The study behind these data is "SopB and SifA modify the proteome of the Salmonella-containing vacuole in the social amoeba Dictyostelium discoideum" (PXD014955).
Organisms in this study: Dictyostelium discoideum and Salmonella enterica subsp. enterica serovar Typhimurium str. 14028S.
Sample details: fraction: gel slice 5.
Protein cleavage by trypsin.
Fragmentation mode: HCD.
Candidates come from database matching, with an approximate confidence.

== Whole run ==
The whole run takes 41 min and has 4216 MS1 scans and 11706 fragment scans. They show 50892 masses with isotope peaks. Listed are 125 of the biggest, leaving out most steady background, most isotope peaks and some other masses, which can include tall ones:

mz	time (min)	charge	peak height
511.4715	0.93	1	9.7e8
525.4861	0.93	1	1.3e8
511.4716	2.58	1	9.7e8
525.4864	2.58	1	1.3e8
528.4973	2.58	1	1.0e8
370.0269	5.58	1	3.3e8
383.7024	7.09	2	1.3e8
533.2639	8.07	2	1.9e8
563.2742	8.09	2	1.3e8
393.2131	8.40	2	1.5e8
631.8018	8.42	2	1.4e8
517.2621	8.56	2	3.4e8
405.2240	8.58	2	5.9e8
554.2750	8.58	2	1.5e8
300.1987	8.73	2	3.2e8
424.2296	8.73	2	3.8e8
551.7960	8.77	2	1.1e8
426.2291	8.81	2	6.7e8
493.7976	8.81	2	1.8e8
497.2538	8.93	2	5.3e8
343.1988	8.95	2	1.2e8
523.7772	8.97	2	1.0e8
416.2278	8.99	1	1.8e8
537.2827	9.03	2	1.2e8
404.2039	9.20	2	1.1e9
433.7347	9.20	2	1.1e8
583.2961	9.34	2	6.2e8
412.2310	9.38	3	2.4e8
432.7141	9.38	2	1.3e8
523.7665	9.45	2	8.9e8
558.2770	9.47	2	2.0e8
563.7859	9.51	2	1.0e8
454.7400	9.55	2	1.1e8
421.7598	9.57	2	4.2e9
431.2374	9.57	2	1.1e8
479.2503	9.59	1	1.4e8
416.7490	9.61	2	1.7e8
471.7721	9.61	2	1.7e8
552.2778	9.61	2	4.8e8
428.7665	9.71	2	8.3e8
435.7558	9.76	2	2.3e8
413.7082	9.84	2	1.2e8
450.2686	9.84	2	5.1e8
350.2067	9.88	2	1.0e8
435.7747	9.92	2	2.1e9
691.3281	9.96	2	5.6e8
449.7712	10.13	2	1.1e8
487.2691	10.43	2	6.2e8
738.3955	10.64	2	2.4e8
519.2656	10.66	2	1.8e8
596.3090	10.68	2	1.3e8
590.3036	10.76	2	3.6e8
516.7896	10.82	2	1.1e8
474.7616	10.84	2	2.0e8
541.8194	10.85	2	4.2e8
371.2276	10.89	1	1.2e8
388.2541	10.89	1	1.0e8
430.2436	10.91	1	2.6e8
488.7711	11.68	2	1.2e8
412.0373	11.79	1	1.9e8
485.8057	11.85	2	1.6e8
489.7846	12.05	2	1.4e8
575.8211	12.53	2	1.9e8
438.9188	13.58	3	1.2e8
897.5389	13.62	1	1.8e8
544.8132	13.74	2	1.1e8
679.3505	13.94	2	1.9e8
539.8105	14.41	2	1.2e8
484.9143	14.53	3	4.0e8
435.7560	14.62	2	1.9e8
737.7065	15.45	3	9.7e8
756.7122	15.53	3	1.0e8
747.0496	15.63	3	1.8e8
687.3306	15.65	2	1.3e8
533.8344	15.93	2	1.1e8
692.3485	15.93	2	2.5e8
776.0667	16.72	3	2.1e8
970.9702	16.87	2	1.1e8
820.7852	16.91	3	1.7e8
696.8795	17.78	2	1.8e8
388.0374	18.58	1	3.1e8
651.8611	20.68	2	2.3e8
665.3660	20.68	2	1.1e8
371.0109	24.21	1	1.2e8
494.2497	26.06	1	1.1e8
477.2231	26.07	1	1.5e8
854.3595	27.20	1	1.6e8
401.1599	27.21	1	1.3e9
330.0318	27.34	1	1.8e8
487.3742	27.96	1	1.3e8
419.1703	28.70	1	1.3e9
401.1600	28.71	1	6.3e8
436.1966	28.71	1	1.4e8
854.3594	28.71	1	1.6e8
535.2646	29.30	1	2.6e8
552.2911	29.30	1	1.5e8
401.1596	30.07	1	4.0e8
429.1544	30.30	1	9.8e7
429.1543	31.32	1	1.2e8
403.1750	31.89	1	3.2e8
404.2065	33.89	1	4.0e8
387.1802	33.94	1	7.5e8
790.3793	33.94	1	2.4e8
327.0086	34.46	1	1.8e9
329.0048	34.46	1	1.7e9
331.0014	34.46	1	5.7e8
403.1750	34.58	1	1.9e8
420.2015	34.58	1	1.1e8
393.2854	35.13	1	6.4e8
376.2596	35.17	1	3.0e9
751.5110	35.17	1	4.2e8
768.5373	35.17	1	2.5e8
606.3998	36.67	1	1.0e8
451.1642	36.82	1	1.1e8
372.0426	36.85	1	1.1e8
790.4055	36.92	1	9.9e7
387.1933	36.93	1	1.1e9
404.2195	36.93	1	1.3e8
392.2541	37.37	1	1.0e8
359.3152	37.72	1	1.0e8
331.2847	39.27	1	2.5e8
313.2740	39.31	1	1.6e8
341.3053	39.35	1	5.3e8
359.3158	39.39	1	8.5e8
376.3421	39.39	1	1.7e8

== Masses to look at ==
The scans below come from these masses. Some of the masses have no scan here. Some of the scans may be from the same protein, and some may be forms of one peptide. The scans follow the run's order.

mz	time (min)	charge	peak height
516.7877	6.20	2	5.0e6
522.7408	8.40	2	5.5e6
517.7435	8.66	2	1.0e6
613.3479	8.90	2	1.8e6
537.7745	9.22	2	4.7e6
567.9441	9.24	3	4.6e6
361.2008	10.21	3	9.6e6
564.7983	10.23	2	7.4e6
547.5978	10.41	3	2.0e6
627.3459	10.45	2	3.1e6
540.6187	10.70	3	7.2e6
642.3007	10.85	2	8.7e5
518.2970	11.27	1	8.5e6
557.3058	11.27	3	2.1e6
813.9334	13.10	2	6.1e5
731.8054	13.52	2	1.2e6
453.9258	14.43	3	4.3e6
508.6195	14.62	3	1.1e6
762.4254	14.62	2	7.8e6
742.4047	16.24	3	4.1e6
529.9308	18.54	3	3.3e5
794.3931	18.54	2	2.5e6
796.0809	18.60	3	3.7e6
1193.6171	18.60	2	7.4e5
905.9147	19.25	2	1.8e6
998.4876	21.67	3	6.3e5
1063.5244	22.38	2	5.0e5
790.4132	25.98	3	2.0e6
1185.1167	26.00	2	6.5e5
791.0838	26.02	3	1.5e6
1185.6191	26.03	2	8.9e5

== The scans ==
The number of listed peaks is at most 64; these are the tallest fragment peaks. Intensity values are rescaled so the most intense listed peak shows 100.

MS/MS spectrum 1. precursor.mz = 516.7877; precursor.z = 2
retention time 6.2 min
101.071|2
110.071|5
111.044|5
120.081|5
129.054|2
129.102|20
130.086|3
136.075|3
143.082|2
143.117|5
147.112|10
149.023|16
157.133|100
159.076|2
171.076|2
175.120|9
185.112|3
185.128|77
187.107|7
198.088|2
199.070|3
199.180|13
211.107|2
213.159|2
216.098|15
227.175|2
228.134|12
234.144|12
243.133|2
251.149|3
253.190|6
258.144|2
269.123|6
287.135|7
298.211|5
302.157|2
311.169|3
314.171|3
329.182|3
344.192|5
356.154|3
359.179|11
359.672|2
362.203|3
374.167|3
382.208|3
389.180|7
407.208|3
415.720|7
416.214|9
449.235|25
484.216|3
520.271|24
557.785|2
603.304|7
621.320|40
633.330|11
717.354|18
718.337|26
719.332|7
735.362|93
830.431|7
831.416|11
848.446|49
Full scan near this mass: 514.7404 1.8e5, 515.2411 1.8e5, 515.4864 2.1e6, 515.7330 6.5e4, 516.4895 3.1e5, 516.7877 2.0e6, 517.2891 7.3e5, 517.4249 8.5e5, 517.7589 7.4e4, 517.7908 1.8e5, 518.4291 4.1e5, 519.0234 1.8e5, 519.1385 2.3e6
Sequences that fit:
1) ALINTASQSK - very high, 99%
From: Adenylyl cyclase-associated protein (cap, P54654)
Peak assignments: 147.11 is y1 +K | 234.14 is y2 +S | 362.20 is y3 +Q | 449.24 is y4 +S | 520.27 is y5 +A | 621.32 is y6 +T | 735.36 is y7 +N | 848.45 is y8 +I | 185.13 is b2 +AL | 298.21 is b3 +I | 129.10 is y1-18 | 130.09 is y1-17 | 344.19 is y3-18 | 603.30 is y6-18 | 302.16 is y6-18^2 | 717.35 is y7-18 | 718.34 is y7-17 | 359.18 is y7-18^2 | 359.67 is y7-17^2 | 830.43 is y8-18 | 831.42 is y8-17 | 415.72 is y8-18^2 | 416.21 is y8-17^2 | 157.13 is a2 | 159.08 is int. AS | 198.09 is int. NT-18 | 199.18 is int. LI-28 | 216.10 is int. NT | 227.18 is int. LI | 228.13 is int. IN | 269.12 is int. NTA-18 | 287.14 is int. NTA | 311.17 is int. INT-18 | 329.18 is int. INT | 374.17 is int. NTAS | 101.07 is imm. Q

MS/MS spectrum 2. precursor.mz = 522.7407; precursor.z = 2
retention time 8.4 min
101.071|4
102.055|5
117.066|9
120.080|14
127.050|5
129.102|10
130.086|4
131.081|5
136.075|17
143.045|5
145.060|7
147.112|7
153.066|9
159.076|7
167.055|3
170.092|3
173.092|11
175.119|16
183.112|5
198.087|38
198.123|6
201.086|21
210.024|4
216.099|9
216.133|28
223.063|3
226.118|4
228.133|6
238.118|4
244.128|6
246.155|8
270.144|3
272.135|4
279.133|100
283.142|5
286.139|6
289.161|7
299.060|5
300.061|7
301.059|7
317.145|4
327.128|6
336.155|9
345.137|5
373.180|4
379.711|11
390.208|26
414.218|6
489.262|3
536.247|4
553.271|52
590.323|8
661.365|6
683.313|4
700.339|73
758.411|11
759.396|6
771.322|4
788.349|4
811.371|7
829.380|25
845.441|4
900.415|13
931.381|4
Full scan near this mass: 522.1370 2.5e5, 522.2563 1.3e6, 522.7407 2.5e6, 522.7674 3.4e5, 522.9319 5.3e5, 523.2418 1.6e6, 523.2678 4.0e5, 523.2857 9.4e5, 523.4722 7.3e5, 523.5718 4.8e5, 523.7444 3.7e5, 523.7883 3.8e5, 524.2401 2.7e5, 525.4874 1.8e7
Sequences that fit:
1) GSAEFYTNR - very high, 99%
From: Adenylyl cyclase-associated protein (cap, P54654)
Peak assignments: 175.12 is y1 +R | 289.16 is y2 +N | 390.21 is y3 +T | 553.27 is y4 +Y | 700.34 is y5 +F | 829.38 is y6 +E | 900.42 is y7 +A | 145.06 is b2 +GS | 216.10 is b3 +A | 345.14 is b4 +E | 272.14 is y2-17 | 373.18 is y3-17 | 536.25 is y4-17 | 683.31 is y5-17 | 811.37 is y6-18 | 127.05 is b2-18 | 198.09 is b3-18 | 327.13 is b4-18 | 117.07 is a2 | 317.15 is a4 | 131.08 is int. SA-28 | 159.08 is int. SA | 173.09 is int. AE-28 | 201.09 is int. AE | 102.06 is imm. E | 120.08 is imm. F | 136.08 is imm. Y

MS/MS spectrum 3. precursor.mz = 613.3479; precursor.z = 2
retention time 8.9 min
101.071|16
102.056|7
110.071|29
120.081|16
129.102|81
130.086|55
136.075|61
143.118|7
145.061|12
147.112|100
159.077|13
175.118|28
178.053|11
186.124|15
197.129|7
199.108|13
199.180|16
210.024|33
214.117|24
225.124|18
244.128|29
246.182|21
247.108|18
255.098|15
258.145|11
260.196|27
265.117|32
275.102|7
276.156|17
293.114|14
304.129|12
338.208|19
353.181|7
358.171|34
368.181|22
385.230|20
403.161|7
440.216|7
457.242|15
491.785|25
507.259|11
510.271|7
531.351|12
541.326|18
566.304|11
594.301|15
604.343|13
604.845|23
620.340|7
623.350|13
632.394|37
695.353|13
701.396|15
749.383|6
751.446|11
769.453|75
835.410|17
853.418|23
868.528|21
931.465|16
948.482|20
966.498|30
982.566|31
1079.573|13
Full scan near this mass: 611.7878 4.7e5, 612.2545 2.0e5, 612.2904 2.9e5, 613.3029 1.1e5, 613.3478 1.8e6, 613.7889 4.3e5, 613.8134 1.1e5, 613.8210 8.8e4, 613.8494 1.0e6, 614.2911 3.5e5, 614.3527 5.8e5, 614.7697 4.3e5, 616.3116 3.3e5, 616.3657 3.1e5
Sequences that fit:
1) SGVNVHTGTLIK - very high, 99%
From: Apoptosis-inducing factor 1, mitochondrial (aif, Q9GRX6)
Peak assignments: 147.11 is y1 +K | 260.20 is y2 +I | 531.35 is y5 +GTL | 632.39 is y6 +T | 769.45 is y7 +H | 385.23 is y7^2 | 868.53 is y8 +V | 982.57 is y9 +N | 491.79 is y9^2 | 541.33 is y10^2 +V | 145.06 is b2 +SG | 244.13 is b3 +V | 358.17 is b4 +N | 457.24 is b5 +V | 594.30 is b6 +H | 695.35 is b7 +T | 853.42 is b9 +GT | 966.50 is b10 +L | 1079.57 is b11 +I | 129.10 is y1-18 | 130.09 is y1-17 | 751.45 is y7-18 | 440.22 is b5-17 | 368.18 is b8-17^2 | 835.41 is b9-18 | 948.48 is b10-18 | 566.30 is a6 | 604.34 is prec-18^2 | 604.85 is prec-17^2 | 159.08 is int. TG | 186.12 is int. VN-28 | 214.12 is int. VN | 110.07 is imm. H

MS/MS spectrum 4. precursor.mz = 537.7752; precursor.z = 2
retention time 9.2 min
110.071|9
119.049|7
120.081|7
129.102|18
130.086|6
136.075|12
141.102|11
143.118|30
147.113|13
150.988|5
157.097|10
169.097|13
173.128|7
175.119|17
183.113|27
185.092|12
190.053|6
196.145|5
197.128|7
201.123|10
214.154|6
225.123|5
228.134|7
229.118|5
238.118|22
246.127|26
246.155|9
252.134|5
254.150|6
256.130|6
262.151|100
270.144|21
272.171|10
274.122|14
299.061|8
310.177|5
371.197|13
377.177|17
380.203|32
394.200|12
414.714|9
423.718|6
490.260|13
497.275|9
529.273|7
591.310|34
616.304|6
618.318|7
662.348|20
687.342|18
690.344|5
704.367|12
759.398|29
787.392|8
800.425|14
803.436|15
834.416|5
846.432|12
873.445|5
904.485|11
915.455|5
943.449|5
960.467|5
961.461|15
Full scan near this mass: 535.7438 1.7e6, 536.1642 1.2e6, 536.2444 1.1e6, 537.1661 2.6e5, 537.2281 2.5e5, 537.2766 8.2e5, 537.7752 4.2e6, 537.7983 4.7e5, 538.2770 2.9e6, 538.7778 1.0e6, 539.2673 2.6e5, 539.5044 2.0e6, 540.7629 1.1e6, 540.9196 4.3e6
Sequences that fit:
1) LSSDKSFYK - high, 85%
Peak assignments: 147.11 is y1 +K | 310.18 is y2 +Y | 787.39 is y6 | 394.20 is y6^2 | 961.46 is y8 +SS | 201.12 is b2 +LS | 618.32 is b6 | 129.10 is y1-18 | 130.09 is y1-17 | 943.45 is y8-18 | 183.11 is b2-18 | 270.14 is b3-18 | 173.13 is a2 | 120.08 is imm. F | 136.08 is imm. Y

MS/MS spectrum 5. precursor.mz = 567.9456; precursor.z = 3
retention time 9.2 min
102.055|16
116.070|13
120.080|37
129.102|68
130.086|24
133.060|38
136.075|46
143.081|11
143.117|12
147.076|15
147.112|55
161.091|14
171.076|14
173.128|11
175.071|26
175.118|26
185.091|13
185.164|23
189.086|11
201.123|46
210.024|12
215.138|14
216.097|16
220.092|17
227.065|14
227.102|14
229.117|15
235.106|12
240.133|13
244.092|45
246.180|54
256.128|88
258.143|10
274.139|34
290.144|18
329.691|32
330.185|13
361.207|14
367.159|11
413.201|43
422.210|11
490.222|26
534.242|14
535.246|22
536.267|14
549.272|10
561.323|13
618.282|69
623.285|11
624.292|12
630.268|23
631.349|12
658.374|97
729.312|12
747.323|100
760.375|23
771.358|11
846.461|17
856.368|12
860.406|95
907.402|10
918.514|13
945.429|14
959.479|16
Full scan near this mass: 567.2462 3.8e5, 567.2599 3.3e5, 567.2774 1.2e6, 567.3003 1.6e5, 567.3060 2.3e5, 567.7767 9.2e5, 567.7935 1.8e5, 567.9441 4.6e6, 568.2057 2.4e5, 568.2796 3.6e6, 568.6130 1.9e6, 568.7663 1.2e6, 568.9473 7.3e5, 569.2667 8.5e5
Sequences that fit:
1) DQEKEPESTPSIDVK - very high, 99%
From: Apoptosis-inducing factor 1, mitochondrial (aif, Q9GRX6)
Peak assignments: 147.11 is y1 +K | 246.18 is y2 +V | 361.21 is y3 +D | 561.32 is y5 +SI | 658.37 is y6 +P | 329.69 is y6^2 | 846.46 is y8 +ST | 244.09 is b2 +DQ | 630.27 is b5 +EKE | 856.37 is b7 +PE | 129.10 is y1-18 | 130.09 is y1-17 | 227.07 is b2-17 | 216.10 is a2 | 413.20 is int. PSID | 102.06 is imm. E

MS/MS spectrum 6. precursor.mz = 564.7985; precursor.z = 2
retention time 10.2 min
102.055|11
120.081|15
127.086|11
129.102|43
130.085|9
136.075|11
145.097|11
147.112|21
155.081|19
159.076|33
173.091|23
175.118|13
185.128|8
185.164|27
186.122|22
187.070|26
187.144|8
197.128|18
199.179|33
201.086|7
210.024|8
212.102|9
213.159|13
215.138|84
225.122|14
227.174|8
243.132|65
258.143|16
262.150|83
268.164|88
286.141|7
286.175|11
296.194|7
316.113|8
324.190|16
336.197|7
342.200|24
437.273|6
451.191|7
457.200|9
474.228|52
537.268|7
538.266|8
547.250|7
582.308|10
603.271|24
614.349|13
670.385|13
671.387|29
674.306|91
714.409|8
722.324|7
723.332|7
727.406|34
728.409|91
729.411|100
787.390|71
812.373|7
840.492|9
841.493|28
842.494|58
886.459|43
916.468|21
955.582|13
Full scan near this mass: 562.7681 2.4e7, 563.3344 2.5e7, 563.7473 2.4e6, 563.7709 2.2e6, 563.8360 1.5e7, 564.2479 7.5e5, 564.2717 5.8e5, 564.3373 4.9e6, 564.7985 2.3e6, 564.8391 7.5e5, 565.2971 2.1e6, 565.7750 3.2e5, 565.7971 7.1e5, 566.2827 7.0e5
Sequences that fit:
1) EIVIAEPDSR - very high, 99%
From: Adenylyl cyclase-associated protein (cap, P54654)
Peak assignments: 175.12 is y1 +R | 262.15 is y2 +S | 474.23 is y4 +PD | 603.27 is y5 +E | 674.31 is y6 +A | 787.39 is y7 +I | 886.46 is y8 +V | 243.13 is b2 +EI | 342.20 is b3 +V | 457.20 is y4-17 | 225.12 is b2-18 | 324.19 is b3-18 | 437.27 is b4-18 | 102.06 is a1 | 215.14 is a2
Probable second peptide in the scan: ATIIGPNQALK (2+, m/z 563.33): 147.11 is y1 | 173.09 is b2 | 286.18 is b3 | 670.39 is y6 | 727.41 is y7 | 840.49 is y8

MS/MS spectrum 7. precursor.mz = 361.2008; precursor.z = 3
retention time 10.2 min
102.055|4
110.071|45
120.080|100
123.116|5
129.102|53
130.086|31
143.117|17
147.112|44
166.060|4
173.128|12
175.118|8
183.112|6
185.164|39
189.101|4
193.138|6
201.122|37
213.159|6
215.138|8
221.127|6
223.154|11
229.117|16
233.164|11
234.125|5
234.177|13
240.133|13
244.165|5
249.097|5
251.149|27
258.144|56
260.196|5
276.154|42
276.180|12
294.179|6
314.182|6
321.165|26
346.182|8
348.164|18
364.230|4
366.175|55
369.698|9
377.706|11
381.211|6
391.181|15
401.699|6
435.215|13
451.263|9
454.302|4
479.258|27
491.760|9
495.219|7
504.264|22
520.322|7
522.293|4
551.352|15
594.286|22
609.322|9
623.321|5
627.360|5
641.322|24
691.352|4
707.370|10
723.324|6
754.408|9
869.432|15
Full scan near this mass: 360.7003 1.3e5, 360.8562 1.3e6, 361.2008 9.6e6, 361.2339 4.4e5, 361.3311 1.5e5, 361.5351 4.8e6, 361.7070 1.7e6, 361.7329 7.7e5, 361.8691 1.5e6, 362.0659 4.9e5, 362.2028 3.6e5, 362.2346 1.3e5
Sequences that fit:
1) VIDLHIDEK - very high, 99%
From: Apoptosis-inducing factor 1, mitochondrial (aif, Q9GRX6)
Peak assignments: 147.11 is y1 +K | 276.15 is y2 +E | 391.18 is y3 +D | 504.26 is y4 +I | 641.32 is y5 +H | 321.17 is y5^2 | 754.41 is y6 +L | 377.71 is y6^2 | 869.43 is y7 +D | 435.22 is y7^2 | 491.76 is y8^2 +I | 213.16 is b2 +VI | 129.10 is y1-18 | 130.09 is y1-17 | 258.14 is y2-18 | 185.16 is a2 | 364.23 is int. LHI | 366.18 is int. DLH | 479.26 is int. IDLH | 495.22 is int. HIDE | 102.06 is imm. E | 110.07 is imm. H

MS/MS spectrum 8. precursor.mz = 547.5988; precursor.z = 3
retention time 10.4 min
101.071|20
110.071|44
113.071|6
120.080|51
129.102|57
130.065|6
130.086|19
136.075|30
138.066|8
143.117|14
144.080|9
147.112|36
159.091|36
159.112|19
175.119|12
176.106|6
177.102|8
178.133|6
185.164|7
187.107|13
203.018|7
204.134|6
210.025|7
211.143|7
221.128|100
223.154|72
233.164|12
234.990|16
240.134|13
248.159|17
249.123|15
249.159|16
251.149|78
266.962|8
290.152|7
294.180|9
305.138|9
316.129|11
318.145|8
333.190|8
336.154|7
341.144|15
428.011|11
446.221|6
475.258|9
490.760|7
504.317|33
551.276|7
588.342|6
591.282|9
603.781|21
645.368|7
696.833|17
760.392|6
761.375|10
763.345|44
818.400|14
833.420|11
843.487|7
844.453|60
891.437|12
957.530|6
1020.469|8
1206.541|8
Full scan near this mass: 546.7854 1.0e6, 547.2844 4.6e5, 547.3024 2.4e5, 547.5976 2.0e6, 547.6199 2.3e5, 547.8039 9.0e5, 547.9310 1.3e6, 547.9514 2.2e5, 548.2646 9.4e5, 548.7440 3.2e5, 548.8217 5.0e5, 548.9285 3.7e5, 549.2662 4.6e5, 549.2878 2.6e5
Sequences that fit:
1) TFSVWEKPSSDETK - very high, 99%
From: Apoptosis-inducing factor 1, mitochondrial (aif, Q9GRX6)
Peak assignments: 147.11 is y1 +K | 248.16 is y2 +T | 763.35 is y7 | 891.44 is y8 +K | 446.22 is y8^2 | 1020.47 is y9 +E | 603.78 is y10^2 +W | 696.83 is y12^2 +SV | 249.12 is b2 +TF | 336.15 is b3 +S | 129.10 is y1-18 | 130.09 is y1-17 | 318.15 is b3-18 | 221.13 is a2 | 120.08 is imm. F | 159.09 is imm. W

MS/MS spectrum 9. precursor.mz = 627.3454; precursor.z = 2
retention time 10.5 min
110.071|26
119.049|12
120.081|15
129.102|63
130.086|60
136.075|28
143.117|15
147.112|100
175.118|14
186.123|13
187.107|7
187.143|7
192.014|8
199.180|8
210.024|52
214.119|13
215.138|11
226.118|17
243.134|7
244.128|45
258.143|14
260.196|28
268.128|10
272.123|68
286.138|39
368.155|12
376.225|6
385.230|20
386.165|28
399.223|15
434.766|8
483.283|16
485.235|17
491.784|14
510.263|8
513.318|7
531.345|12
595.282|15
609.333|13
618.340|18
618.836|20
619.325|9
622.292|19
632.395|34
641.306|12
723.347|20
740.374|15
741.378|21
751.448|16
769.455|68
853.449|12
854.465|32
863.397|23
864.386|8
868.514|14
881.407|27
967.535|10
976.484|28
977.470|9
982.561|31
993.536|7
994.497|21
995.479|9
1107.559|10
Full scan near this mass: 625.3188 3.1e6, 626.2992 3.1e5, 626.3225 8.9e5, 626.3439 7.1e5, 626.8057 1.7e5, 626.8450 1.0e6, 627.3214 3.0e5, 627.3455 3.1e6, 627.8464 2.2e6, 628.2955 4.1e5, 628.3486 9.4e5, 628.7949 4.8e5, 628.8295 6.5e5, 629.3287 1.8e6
Compared with scan 3, the neutral mass is about 28.00 Da heavier. Recurring here: that scan's y2, y5, y6, y7, y7^2, y8, y9 and y9^2. Shifted by that mass: scan 3's b3 to 272.12, b4 to 386.17, b5 to 485.24, b6 to 622.29, b7 to 723.35.
Sequences that fit:
1) [+27.9949]-SGVNVHTGTLIK - moderate, 65%
2) S[+27.9949]GVNVHTGTLIK - very low, 15%
From: Apoptosis-inducing factor 1, mitochondrial (aif, Q9GRX6)
Peak assignments under the best match: 147.11 is y1 +K | 260.20 is y2 +I | 531.35 is y5 +GTL | 632.40 is y6 +T | 769.46 is y7 +H | 385.23 is y7^2 | 868.51 is y8 +V | 434.77 is y8^2 | 982.56 is y9 +N | 491.78 is y9^2 | 272.12 is b3 +[+27.9949]-SGV | 386.17 is b4 +N | 485.24 is b5 +V | 622.29 is b6 +H | 723.35 is b7 +T | 881.41 is b9 +GT | 994.50 is b10 +L | 1107.56 is b11 +I | 129.10 is y1-18 | 130.09 is y1-17 | 751.45 is y7-18 | 376.23 is y7-18^2 | 368.16 is b4-18 | 863.40 is b9-18 | 864.39 is b9-17 | 976.48 is b10-18 | 977.47 is b10-17 | 244.13 is a3 | 618.34 is prec-18^2 | 618.84 is prec-17^2 | 186.12 is int. VN-28 | 187.14 is int. TL-28 | 214.12 is int. VN | 215.14 is int. TL | 110.07 is imm. H

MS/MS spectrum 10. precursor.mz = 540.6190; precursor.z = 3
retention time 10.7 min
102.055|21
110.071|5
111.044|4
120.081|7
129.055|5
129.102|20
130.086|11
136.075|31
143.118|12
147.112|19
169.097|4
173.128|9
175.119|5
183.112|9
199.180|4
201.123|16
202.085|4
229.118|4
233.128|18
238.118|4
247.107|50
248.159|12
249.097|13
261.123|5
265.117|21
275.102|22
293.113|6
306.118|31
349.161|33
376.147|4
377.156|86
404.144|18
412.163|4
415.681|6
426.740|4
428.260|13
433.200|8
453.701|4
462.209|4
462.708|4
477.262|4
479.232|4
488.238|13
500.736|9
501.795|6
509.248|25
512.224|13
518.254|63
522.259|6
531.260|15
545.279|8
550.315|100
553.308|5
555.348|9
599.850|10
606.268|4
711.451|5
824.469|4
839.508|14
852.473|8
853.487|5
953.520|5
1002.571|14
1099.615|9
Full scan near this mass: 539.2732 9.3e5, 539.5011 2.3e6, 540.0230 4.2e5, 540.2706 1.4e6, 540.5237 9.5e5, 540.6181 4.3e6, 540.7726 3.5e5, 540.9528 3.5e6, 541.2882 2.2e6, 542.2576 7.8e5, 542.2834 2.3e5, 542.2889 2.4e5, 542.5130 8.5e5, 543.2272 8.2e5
Sequences that fit:
1) EYEVPYQRPPLTK - very high, 99%
From: Apoptosis-inducing factor 1, mitochondrial (aif, Q9GRX6)
Peak assignments: 147.11 is y1 +K | 248.16 is y2 +T | 555.35 is y5 +PPL | 711.45 is y6 +R | 839.51 is y7 +Q | 1002.57 is y8 +Y | 1099.62 is y9 +P | 550.32 is y9^2 | 599.85 is y10^2 +V | 293.11 is b2 +EY | 129.10 is y1-18 | 130.09 is y1-17 | 275.10 is b2-18 | 404.14 is b3-18 | 102.06 is a1 | 265.12 is a2 | 545.28 is int. PYQR | 136.08 is imm. Y

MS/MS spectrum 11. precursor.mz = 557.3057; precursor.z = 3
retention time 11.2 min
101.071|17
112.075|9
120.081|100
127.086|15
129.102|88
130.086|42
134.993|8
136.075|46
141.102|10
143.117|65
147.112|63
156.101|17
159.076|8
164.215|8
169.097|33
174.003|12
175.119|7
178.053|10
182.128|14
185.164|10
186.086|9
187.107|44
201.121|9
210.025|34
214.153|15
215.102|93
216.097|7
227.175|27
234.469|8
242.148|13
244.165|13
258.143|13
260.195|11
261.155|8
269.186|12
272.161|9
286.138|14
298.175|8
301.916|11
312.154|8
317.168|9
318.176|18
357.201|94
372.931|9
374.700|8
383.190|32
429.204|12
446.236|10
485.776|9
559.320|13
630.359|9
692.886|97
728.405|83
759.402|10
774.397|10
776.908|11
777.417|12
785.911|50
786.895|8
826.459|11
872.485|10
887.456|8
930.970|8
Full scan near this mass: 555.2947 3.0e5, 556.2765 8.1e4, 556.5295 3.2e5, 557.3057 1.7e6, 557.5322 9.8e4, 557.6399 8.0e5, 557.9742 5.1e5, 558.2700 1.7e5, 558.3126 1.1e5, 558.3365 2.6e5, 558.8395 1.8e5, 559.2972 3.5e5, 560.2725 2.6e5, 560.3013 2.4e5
Sequences that fit:
1) VDAPSRPAVFALQGNK - very high, 99%
From: Adenylyl cyclase-associated protein (cap, P54654)
Peak assignments: 147.11 is y1 +K | 261.16 is y2 +N | 318.18 is y3 +G | 446.24 is y4 +Q | 559.32 is y5 +L | 630.36 is y6 +A | 777.42 is y7 +F | 692.89 is y13^2 | 728.41 is y14^2 +A | 785.91 is y15^2 +D | 215.10 is b2 +VD | 286.14 is b3 +A | 383.19 is b4 +P | 129.10 is y1-18 | 130.09 is y1-17 | 429.20 is y4-17 | 776.91 is y15-18^2 | 187.11 is a2 | 258.14 is a3 | 141.10 is int. AP-28 | 169.10 is int. AP | 186.09 is int. QG | 214.15 is int. LQ-28 | 242.15 is int. LQ | 101.07 is imm. Q | 120.08 is imm. F

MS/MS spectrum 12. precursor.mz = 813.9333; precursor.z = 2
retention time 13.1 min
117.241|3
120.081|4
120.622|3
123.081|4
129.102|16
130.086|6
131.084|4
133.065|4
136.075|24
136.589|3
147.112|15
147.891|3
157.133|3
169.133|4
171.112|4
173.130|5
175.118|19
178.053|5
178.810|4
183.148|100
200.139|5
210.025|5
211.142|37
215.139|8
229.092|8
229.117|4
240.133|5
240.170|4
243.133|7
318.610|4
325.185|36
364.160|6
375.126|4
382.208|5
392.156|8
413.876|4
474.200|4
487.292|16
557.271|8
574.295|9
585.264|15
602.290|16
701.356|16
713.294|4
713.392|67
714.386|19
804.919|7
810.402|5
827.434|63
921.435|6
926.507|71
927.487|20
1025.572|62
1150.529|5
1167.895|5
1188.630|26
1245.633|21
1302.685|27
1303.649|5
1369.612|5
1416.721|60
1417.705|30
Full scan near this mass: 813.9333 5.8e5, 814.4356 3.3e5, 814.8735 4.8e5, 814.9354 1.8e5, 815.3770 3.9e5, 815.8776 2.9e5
Sequences that fit:
1) PINGGYVVNPELQAR - very high, 99%
From: Apoptosis-inducing factor 1, mitochondrial (aif, Q9GRX6)
Peak assignments: 175.12 is y1 +R | 487.29 is y4 +LQA | 713.39 is y6 +PE | 827.43 is y7 +N | 926.51 is y8 +V | 1025.57 is y9 +V | 1188.63 is y10 +Y | 1302.69 is y12 +GG | 1416.72 is y13 +N | 211.14 is b2 +PI | 325.19 is b3 +N | 382.21 is b4 +G | 602.29 is b6 +GY | 701.36 is b7 +V | 810.40 is y7-17 | 585.26 is b6-17 | 183.15 is a2 | 574.30 is a6 | 804.92 is prec-18^2 | 215.14 is int. EL-28 | 229.09 is int. NGG | 243.13 is int. EL | 392.16 is int. NGGY | 136.08 is imm. Y

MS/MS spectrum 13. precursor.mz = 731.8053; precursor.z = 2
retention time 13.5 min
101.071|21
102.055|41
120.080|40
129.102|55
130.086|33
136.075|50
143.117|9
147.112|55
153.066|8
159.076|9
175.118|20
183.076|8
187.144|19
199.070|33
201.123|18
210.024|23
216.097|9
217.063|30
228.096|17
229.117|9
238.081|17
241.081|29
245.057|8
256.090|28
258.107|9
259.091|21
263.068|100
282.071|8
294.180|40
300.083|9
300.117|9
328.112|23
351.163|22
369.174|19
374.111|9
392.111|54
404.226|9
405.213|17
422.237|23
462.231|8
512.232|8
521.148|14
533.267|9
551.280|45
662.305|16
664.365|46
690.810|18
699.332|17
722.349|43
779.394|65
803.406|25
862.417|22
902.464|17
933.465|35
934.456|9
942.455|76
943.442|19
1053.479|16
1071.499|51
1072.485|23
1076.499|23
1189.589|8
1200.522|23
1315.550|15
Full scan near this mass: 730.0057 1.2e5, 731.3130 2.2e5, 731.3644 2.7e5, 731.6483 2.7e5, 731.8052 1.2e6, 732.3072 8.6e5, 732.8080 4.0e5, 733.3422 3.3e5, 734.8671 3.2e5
Sequences that fit:
1) M[+15.9949]DEEYDIEQFK - very high, 99%
From: Apoptosis-inducing factor 1, mitochondrial (aif, Q9GRX6)
Peak assignments: 147.11 is y1 +K | 294.18 is y2 +F | 422.24 is y3 +Q | 551.28 is y4 +E | 664.37 is y5 +I | 779.39 is y6 +D | 942.46 is y7 +Y | 1071.50 is y8 +E | 1200.52 is y9 +E | 1315.55 is y10 +D | 263.07 is b2 +M[+15.9949]D | 392.11 is b3 +E | 521.15 is b4 +E | 129.10 is y1-18 | 130.09 is y1-17 | 404.23 is y3-18 | 405.21 is y3-17 | 533.27 is y4-18 | 1053.48 is y8-18 | 199.07 is b2-64 | 245.06 is b2-18 | 328.11 is b3-64 | 201.12 is int. DI-28 | 229.12 is int. DI | 241.08 is int. EE-18 | 258.11 is int. EQ | 259.09 is int. EE | 101.07 is imm. Q | 102.06 is imm. E | 120.08 is imm. F | 136.08 is imm. Y

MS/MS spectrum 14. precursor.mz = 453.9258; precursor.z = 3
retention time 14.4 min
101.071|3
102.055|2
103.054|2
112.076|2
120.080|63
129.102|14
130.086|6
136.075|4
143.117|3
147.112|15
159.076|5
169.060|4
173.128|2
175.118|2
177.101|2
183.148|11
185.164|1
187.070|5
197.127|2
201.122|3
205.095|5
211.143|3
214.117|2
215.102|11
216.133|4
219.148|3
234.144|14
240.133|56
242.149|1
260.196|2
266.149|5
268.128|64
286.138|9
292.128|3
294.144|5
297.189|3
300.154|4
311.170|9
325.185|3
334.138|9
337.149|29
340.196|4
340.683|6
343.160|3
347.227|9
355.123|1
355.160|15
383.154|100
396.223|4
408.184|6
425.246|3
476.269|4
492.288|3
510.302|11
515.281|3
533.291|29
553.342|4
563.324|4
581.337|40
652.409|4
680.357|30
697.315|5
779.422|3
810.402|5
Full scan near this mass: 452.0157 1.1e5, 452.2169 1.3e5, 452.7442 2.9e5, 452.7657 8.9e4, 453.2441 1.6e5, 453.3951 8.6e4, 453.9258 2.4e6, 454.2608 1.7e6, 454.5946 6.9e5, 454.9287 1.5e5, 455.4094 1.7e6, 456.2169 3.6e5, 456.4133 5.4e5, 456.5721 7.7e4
Sequences that fit:
1) KGPGLGAVFGELSK - very high, 99%
From: Adenylyl cyclase-associated protein (cap, P54654)
Peak assignments: 147.11 is y1 +K | 234.14 is y2 +S | 347.23 is y3 +L | 476.27 is y4 +E | 533.29 is y5 +G | 680.36 is y6 +F | 340.68 is y6^2 | 779.42 is y7 +V | 340.20 is b4 | 510.30 is b6 +LG | 581.34 is b7 +A | 129.10 is y1-18 | 130.09 is y1-17 | 216.13 is y2-18 | 515.28 is y5-18 | 266.15 is b3-17 | 492.29 is b6-18 | 563.32 is b7-18 | 553.34 is a7 | 242.15 is int. LGA | 300.15 is int. GEL | 325.19 is int. GPGL | 334.14 is int. FGE | 396.22 is int. PGLGA | 102.06 is imm. E | 120.08 is imm. F

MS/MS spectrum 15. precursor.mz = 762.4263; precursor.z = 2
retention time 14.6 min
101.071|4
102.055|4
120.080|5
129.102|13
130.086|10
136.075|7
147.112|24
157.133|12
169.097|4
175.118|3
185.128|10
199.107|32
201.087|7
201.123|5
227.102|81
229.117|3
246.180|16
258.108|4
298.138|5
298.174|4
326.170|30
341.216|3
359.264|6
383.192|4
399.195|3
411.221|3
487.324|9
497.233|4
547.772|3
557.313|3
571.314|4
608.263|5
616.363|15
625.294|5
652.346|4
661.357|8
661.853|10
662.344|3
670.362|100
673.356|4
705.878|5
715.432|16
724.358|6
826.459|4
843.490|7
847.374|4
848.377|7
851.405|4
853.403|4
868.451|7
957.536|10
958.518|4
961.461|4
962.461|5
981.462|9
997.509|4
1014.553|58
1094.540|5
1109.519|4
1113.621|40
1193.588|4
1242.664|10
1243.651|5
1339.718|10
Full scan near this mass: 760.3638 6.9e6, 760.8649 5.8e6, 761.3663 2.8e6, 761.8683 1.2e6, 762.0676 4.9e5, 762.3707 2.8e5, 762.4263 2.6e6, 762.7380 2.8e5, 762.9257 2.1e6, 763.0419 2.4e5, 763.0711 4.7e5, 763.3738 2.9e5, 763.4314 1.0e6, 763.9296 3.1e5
Sequences that fit:
1) LAPEVGNQVEQLVK - very high, 99%
From: Adenylyl cyclase-associated protein (cap, P54654)
Peak assignments: 147.11 is y1 +K | 246.18 is y2 +V | 359.26 is y3 +L | 487.32 is y4 +Q | 616.36 is y5 +E | 715.43 is y6 +V | 843.49 is y7 +Q | 957.54 is y8 +N | 1014.55 is y9 +G | 1113.62 is y10 +V | 557.31 is y10^2 | 1242.66 is y11 +E | 1339.72 is y12 +P | 670.36 is y12^2 | 705.88 is y13^2 +A | 185.13 is b2 +LA | 411.22 is b4 +PE | 129.10 is y1-18 | 130.09 is y1-17 | 826.46 is y7-17 | 661.36 is y12-18^2 | 661.85 is y12-17^2 | 157.13 is a2 | 169.10 is int. AP | 199.11 is int. PE-28 | 201.12 is int. EV-28 | 227.10 is int. PE | 229.12 is int. EV | 258.11 is int. EQ | 298.14 is int. APE | 326.17 is int. PEV | 341.22 is int. QLV | 383.19 is int. PEVG | 399.20 is int. VGNQ | 497.23 is int. PEVGN | 625.29 is int. PEVGNQ | 101.07 is imm. Q | 102.06 is imm. E

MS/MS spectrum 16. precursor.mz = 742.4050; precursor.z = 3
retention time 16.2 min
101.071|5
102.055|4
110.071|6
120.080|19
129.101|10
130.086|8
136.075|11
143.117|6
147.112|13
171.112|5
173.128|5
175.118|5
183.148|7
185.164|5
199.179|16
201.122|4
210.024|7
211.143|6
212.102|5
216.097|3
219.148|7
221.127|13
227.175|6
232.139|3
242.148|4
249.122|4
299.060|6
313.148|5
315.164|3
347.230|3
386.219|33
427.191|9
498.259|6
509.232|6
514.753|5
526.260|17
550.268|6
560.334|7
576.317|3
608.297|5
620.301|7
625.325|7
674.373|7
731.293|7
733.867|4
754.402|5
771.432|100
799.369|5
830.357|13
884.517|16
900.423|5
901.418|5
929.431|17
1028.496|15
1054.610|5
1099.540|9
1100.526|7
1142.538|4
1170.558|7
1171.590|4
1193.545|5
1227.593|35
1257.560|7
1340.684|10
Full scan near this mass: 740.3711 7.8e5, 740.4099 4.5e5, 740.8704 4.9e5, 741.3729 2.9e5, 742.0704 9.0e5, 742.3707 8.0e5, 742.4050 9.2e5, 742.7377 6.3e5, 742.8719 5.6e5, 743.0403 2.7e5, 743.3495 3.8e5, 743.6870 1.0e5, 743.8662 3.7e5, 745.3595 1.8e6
Sequences that fit:
1) TFETDHVVVAAGIIPNTNVVK picked at isotope +1 - very high, 99%
From: Apoptosis-inducing factor 1, mitochondrial (aif, Q9GRX6)
Peak assignments: 147.11 is y1 +K | 173.13 is y3^2 +VV | 560.33 is y5 +TN | 674.37 is y6 +N | 771.43 is y7 +P | 386.22 is y7^2 | 884.52 is y8 +I | 1054.61 is y10 +GI | 249.12 is b2 +TF | 731.29 is b6 | 830.36 is b7 +V | 929.43 is b8 +V | 1028.50 is b9 +V | 514.75 is b9^2 | 1099.54 is b10 +A | 550.27 is b10^2 | 1170.56 is b11 +A | 1227.59 is b12 +G | 1340.68 is b13 +I | 129.10 is y1-18 | 130.09 is y1-17 | 754.40 is y7-17 | 221.13 is a2 | 143.12 is int. VA-28 | 171.11 is int. VA | 183.15 is int. IP-28 | 199.18 is int. II-28 | 211.14 is int. IP | 212.10 is int. PN | 216.10 is int. NT | 227.18 is int. II | 242.15 is int. VAA | 313.15 is int. PNT | 315.16 is int. TNV | 427.19 is int. PNTN | 526.26 is int. PNTNV | 625.33 is int. PNTNVV | 102.06 is imm. E | 110.07 is imm. H | 120.08 is imm. F

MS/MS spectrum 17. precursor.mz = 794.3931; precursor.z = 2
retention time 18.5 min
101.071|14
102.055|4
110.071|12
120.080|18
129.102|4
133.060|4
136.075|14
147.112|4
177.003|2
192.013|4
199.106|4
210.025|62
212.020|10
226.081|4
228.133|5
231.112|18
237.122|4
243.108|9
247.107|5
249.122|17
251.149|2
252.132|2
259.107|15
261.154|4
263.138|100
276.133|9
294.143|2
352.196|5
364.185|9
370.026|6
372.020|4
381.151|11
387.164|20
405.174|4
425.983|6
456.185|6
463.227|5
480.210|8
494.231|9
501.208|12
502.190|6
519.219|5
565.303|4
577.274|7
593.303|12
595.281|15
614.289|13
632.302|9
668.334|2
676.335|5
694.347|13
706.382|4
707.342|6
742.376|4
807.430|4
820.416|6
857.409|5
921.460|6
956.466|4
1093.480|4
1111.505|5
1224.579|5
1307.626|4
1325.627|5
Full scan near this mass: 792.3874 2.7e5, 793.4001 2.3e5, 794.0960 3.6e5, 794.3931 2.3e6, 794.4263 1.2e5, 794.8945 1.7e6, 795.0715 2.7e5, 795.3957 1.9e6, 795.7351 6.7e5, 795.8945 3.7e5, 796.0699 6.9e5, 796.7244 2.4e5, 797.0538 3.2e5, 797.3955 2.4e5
Sequences that fit:
1) EFQNLVDQHITPF - very high, 99%
From: Adenylyl cyclase-associated protein (cap, P54654)
Peak assignments: 263.14 is y2 +PF | 364.19 is y3 +T | 742.38 is y6 +QHI | 857.41 is y7 +D | 956.47 is y8 +V | 405.17 is b3 +EFQ | 519.22 is b4 +N | 632.30 is b5 +L | 1111.51 is b9 | 1224.58 is b10 +I | 1325.63 is b11 +T | 259.11 is b2-18 | 387.16 is b3-18 | 501.21 is b4-18 | 502.19 is b4-17 | 614.29 is b5-18 | 1093.48 is b9-18 | 1307.63 is b11-18 | 102.06 is a1 | 249.12 is a2 | 199.11 is int. TP | 228.13 is int. NL | 243.11 is int. QN | 251.15 is int. HI | 276.13 is int. FQ | 352.20 is int. HIT | 381.15 is int. DQH | 494.23 is int. DQHI | 101.07 is imm. Q | 110.07 is imm. H | 120.08 is imm. F

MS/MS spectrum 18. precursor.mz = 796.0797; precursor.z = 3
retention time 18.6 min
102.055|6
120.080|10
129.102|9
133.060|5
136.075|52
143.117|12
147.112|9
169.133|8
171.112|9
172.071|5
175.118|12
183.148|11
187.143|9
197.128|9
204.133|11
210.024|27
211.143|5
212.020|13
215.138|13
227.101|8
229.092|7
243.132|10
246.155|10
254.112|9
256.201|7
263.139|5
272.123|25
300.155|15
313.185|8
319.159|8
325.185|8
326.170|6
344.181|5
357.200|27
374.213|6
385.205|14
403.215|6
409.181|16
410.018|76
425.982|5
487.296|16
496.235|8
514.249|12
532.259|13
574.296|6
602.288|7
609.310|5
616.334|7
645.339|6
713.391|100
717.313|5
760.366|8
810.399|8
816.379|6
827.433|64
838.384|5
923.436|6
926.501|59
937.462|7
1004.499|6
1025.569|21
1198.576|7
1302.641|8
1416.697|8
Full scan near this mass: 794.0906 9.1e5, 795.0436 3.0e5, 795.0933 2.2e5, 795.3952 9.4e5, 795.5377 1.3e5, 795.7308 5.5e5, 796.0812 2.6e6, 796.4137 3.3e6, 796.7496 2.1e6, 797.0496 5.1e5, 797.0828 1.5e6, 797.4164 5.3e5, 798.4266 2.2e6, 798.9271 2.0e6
Compared with scan 12, this peptide measures about 759.37 Da heavier. Recurring here: that scan's y1, y4, y6, y7, y8 and y9.
Sequences that fit:
1) STTLEIDPINGGYVVNPELQAR - very high, 99%
From: Apoptosis-inducing factor 1, mitochondrial (aif, Q9GRX6)
Peak assignments: 175.12 is y1 +R | 246.16 is y2 +A | 374.21 is y3 +Q | 487.30 is y4 +L | 616.33 is y5 +E | 713.39 is y6 +P | 357.20 is y6^2 | 827.43 is y7 +N | 926.50 is y8 +V | 1025.57 is y9 +V | 403.22 is b4 | 532.26 is b5 +E | 645.34 is b6 +I | 760.37 is b7 +D | 1198.58 is b12 | 810.40 is y7-17 | 272.12 is b3-18 | 385.21 is b4-18 | 514.25 is b5-18 | 172.07 is int. NG | 183.15 is int. PI-28 | 187.14 is int. TL-28 | 197.13 is int. TL-18 | 211.14 is int. PI | 215.14 is int. TL | 227.10 is int. PE | 229.09 is int. NGG | 243.13 is int. LE | 263.14 is int. YV | 313.19 is int. VVN | 325.19 is int. PIN | 326.17 is int. IDP | 344.18 is int. TLE | 602.29 is int. PINGGY | 102.06 is imm. E | 136.08 is imm. Y

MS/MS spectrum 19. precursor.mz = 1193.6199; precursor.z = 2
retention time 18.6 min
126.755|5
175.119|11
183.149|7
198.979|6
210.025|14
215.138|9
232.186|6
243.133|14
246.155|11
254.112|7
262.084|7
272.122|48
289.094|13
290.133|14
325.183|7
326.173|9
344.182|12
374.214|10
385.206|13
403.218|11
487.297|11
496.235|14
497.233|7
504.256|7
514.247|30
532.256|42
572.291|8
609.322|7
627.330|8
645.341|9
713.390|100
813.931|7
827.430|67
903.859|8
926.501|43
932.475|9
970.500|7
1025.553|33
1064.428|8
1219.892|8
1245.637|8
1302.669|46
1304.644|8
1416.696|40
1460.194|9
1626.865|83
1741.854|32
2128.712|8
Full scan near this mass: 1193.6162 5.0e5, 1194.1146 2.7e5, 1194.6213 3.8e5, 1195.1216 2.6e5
The same neutral mass as scan 18, at another charge and at about the same time. Shared peaks include that scan's y1, y2, y3, y4, y6, y7, y8 and y9.
Sequences that fit:
1) STTLEIDPINGGYVVNPELQAR - very high, 99%
From: Apoptosis-inducing factor 1, mitochondrial (aif, Q9GRX6)
Peak assignments: 175.12 is y1 +R | 246.16 is y2 +A | 374.21 is y3 +Q | 487.30 is y4 +L | 713.39 is y6 +PE | 827.43 is y7 +N | 926.50 is y8 +V | 1025.55 is y9 +V | 1245.64 is y11 +GY | 1302.67 is y12 +G | 1416.70 is y13 +N | 1626.87 is y15 +PI | 813.93 is y15^2 | 1741.85 is y16 +D | 290.13 is b3 +STT | 403.22 is b4 +L | 532.26 is b5 +E | 645.34 is b6 +I | 970.50 is b9 +DPI | 272.12 is b3-18 | 385.21 is b4-18 | 514.25 is b5-18 | 627.33 is b6-18 | 215.14 is int. TL | 243.13 is int. LE | 325.18 is int. PIN | 344.18 is int. TLE

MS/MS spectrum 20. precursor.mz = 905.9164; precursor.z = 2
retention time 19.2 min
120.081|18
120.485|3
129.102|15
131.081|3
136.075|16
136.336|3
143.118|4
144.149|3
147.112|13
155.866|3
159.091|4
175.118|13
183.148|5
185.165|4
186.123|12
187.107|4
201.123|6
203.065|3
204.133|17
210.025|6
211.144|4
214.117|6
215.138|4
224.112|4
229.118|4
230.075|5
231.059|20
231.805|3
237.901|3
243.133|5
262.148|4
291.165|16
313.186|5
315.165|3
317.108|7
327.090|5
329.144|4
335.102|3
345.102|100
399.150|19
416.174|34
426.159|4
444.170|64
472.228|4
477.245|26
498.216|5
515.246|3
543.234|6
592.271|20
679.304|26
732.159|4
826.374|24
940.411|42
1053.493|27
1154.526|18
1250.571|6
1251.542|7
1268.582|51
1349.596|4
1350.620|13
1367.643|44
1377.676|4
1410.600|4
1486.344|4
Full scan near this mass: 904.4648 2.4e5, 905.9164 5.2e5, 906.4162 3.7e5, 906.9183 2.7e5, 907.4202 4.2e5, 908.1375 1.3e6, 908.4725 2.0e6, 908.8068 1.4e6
Sequences that fit:
1) DDNVVNTLNFSDWSGK - very high, 99%
From: Apoptosis-inducing factor 1, mitochondrial (aif, Q9GRX6)
Peak assignments: 147.11 is y1 +K | 204.13 is y2 +G | 291.17 is y3 +S | 477.25 is y4 +W | 592.27 is y5 +D | 679.30 is y6 +S | 826.37 is y7 +F | 940.41 is y8 +N | 1053.49 is y9 +L | 1154.53 is y10 +T | 1268.58 is y11 +N | 1367.64 is y12 +V | 231.06 is b2 +DD | 345.10 is b3 +N | 444.17 is b4 +V | 543.23 is b5 +V | 129.10 is y1-18 | 186.12 is y2-18 | 187.11 is y2-17 | 1250.57 is y11-18 | 1251.54 is y11-17 | 1350.62 is y12-17 | 327.09 is b3-18 | 426.16 is b4-18 | 203.07 is a2 | 317.11 is a3 | 416.17 is a4 | 515.25 is a5 | 214.12 is int. NV | 215.14 is int. TL | 230.08 is int. DN | 313.19 is int. NVV | 315.17 is int. VNT | 329.14 is int. DNV | 120.08 is imm. F | 159.09 is imm. W

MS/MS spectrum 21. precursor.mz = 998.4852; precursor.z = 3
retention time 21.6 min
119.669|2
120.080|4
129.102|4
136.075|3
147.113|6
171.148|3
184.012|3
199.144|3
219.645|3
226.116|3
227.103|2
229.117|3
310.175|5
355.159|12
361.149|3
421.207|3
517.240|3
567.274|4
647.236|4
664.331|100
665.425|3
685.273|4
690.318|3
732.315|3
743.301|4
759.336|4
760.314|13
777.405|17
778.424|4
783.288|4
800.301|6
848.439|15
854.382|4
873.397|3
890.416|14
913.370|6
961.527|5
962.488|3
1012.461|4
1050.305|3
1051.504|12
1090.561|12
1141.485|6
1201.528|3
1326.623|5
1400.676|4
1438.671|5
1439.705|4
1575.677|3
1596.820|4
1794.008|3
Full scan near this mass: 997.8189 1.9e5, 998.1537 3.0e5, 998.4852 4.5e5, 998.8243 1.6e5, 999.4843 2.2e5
Sequences that fit:
1) SSEM[+15.9949]NVLIPGATENDDLVELAIPEQYK picked at isotope +2 - low, 55%
2) SSEM[+15.9949]N[+0.9840]VLIPGATENDDLVELAIPEQYK picked at isotope +1 - very low, 20%
3) SSEM[+15.9949]NVLIPGATEN[+0.9840]DDLVELAIPEQYK picked at isotope +1 - very low, 15%
From: Adenylyl cyclase-associated protein (cap, P54654)
Peak assignments under the best match: 147.11 is y1 +K | 310.18 is y2 +Y | 567.27 is y4 +EQ | 664.33 is y5 +P | 777.41 is y6 +I | 848.44 is y7 +A | 961.53 is y8 +L | 1090.56 is y9 +E | 1051.50 is y19^2 | 890.42 is b8 | 129.10 is y1-18 | 421.21 is y3-17 | 1400.68 is y25-17^2 | 647.24 is b6-17 | 759.34 is b7-18 | 760.31 is b7-17 | 873.40 is b8-17 | 226.12 is int. PGA | 229.12 is int. DL | 355.16 is int. PEQ | 361.15 is int. M[+15.9949]NV | 136.08 is imm. Y

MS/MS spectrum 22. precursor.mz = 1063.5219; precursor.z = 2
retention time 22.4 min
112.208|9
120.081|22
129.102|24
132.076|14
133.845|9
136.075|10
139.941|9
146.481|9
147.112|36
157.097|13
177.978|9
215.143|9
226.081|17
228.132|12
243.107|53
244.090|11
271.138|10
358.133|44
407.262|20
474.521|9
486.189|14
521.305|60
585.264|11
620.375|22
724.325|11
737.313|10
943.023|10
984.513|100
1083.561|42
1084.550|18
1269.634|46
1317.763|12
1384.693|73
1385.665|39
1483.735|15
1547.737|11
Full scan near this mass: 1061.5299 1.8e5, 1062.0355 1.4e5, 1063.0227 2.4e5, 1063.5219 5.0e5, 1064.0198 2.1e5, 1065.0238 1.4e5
Sequences that fit:
1) GVNQDQVDWVSNYVNFLK picked at isotope +1 - very high, 99%
From: Adenylyl cyclase-associated protein (cap, P54654)
Peak assignments: 147.11 is y1 +K | 407.26 is y3 +FL | 521.31 is y4 +N | 620.38 is y5 +V | 984.51 is y8 +SNY | 1083.56 is y9 +V | 1269.63 is y10 +W | 1384.69 is y11 +D | 1483.74 is y12 +V | 157.10 is b2 +GV | 271.14 is b3 +N | 724.33 is b7-17 | 129.10 is a2 | 228.13 is int. QV | 243.11 is int. NQ | 244.09 is int. QD | 358.13 is int. NQD | 486.19 is int. NQDQ | 120.08 is imm. F | 136.08 is imm. Y

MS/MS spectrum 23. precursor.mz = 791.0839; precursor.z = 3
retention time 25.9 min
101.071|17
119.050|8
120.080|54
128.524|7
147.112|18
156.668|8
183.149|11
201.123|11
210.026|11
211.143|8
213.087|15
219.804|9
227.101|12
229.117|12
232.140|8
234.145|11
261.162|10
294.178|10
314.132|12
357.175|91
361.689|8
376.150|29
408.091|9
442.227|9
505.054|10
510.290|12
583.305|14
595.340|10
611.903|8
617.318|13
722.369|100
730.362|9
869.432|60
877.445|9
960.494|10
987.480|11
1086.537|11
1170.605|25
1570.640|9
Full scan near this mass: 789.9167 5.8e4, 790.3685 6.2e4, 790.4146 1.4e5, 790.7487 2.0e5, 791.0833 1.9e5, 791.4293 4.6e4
Sequences that fit:
1) IDQIFPESGVLSTLFPDYLSK picked at isotope +2 - very high, 99%
From: Apoptosis-inducing factor 1, mitochondrial (aif, Q9GRX6)
Peak assignments: 147.11 is y1 +K | 234.15 is y2 +S | 510.29 is y4 +YL | 722.37 is y6 +PD | 361.69 is y6^2 | 869.43 is y7 +F | 1170.61 is y10 +STL | 229.12 is b2 +ID | 357.18 is b3 +Q | 617.32 is b5 +IF | 987.48 is b9 | 1086.54 is b10 +V | 201.12 is a2 | 213.09 is int. PD | 227.10 is int. PE | 314.13 is int. PES | 376.15 is int. PDY | 583.31 is int. PESGVL | 101.07 is imm. Q | 120.08 is imm. F

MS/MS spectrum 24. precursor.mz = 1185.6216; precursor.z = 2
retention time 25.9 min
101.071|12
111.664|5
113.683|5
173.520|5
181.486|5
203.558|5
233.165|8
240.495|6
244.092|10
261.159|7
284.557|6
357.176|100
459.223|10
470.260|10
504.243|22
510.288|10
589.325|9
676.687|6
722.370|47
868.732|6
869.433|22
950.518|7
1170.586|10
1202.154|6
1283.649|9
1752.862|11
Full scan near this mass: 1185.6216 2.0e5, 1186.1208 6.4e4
Sequences that fit:
1) IDQIFPESGVLSTLFPDYLSK picked at isotope +1 - high, 90%
From: Apoptosis-inducing factor 1, mitochondrial (aif, Q9GRX6)
Peak assignments: 510.29 is y4 | 722.37 is y6 +PD | 869.43 is y7 +F | 1170.59 is y10 +STL | 1752.86 is y16 | 357.18 is b3 +IDQ | 470.26 is b4 +I | 233.17 is int. IF-28 | 244.09 is int. DQ | 261.16 is int. IF | 504.24 is int. DQIF | 101.07 is imm. Q

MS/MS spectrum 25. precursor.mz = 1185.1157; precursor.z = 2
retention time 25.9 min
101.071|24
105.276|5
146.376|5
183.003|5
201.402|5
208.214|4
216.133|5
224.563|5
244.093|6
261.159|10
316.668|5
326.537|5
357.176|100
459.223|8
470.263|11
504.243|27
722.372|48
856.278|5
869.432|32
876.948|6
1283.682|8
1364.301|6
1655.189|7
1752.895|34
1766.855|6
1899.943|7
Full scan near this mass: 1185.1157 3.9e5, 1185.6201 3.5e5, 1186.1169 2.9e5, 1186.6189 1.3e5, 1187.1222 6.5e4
Sequences that fit:
1) IDQIFPESGVLSTLFPDYLSK - high, 90%
From: Apoptosis-inducing factor 1, mitochondrial (aif, Q9GRX6)
Peak assignments: 722.37 is y6 | 869.43 is y7 +F | 1283.68 is y11 | 1752.90 is y16 | 876.95 is y16^2 | 1899.94 is y17 +F | 357.18 is b3 +IDQ | 470.26 is b4 +I | 216.13 is y2-18 | 244.09 is int. DQ | 261.16 is int. IF | 504.24 is int. DQIF | 101.07 is imm. Q

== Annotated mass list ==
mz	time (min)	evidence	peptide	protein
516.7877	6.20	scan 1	ALINTASQSK	cap
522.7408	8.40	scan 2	GSAEFYTNR	cap
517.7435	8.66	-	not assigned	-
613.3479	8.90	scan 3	SGVNVHTGTLIK	aif
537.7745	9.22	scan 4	LSSDKSFYK	-
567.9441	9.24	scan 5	DQEKEPESTPSIDVK	aif
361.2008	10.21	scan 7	VIDLHIDEK	aif
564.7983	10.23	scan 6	EIVIAEPDSR	cap
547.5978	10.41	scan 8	TFSVWEKPSSDETK	aif
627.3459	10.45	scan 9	[+27.9949]-SGVNVHTGTLIK (site uncertain)	aif
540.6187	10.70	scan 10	EYEVPYQRPPLTK	aif
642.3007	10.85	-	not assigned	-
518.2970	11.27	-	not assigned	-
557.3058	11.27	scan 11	VDAPSRPAVFALQGNK	cap
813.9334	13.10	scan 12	PINGGYVVNPELQAR	aif
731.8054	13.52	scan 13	M[+15.9949]DEEYDIEQFK	aif
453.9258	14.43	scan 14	KGPGLGAVFGELSK	cap
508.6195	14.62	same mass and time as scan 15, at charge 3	LAPEVGNQVEQLVK	cap
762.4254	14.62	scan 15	LAPEVGNQVEQLVK	cap
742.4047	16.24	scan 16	TFETDHVVVAAGIIPNTNVVK picked at isotope +1	aif
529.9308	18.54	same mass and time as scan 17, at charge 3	EFQNLVDQHITPF	cap
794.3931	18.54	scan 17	EFQNLVDQHITPF	cap
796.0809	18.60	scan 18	STTLEIDPINGGYVVNPELQAR	aif
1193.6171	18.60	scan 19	STTLEIDPINGGYVVNPELQAR	aif
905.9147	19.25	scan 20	DDNVVNTLNFSDWSGK	aif
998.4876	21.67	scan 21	SSEM[+15.9949]NVLIPGATENDDLVELAIPEQYK picked at isotope +2 (uncertain)	cap
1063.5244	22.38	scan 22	GVNQDQVDWVSNYVNFLK picked at isotope +1	cap
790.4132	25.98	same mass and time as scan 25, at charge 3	IDQIFPESGVLSTLFPDYLSK	aif
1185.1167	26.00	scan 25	IDQIFPESGVLSTLFPDYLSK	aif
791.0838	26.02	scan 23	IDQIFPESGVLSTLFPDYLSK picked at isotope +2	aif
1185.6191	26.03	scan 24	IDQIFPESGVLSTLFPDYLSK picked at isotope +1	aif

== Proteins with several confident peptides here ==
- Scans 1, 2, 6, 11, 14, 15, 17, 21 and 22: 9 peptides of Adenylyl cyclase-associated protein (cap, P54654). These scans cover residues 54-66, 73-86, 93-102, 167-175, 182-199, 251-264, 301-316, 327-336 and 422-448 of its 464 residues.
- Scans 3, 5, 7, 8, 9, 10, 12, 13, 16, 18, 19, 20, 23, 24 and 25: 11 peptides of Apoptosis-inducing factor 1, mitochondrial (aif, Q9GRX6). These scans cover residues 56-70, 87-97, 129-141, 148-163, 188-196, 282-302, 311-322, 342-384 and 461-474 of its 532 residues.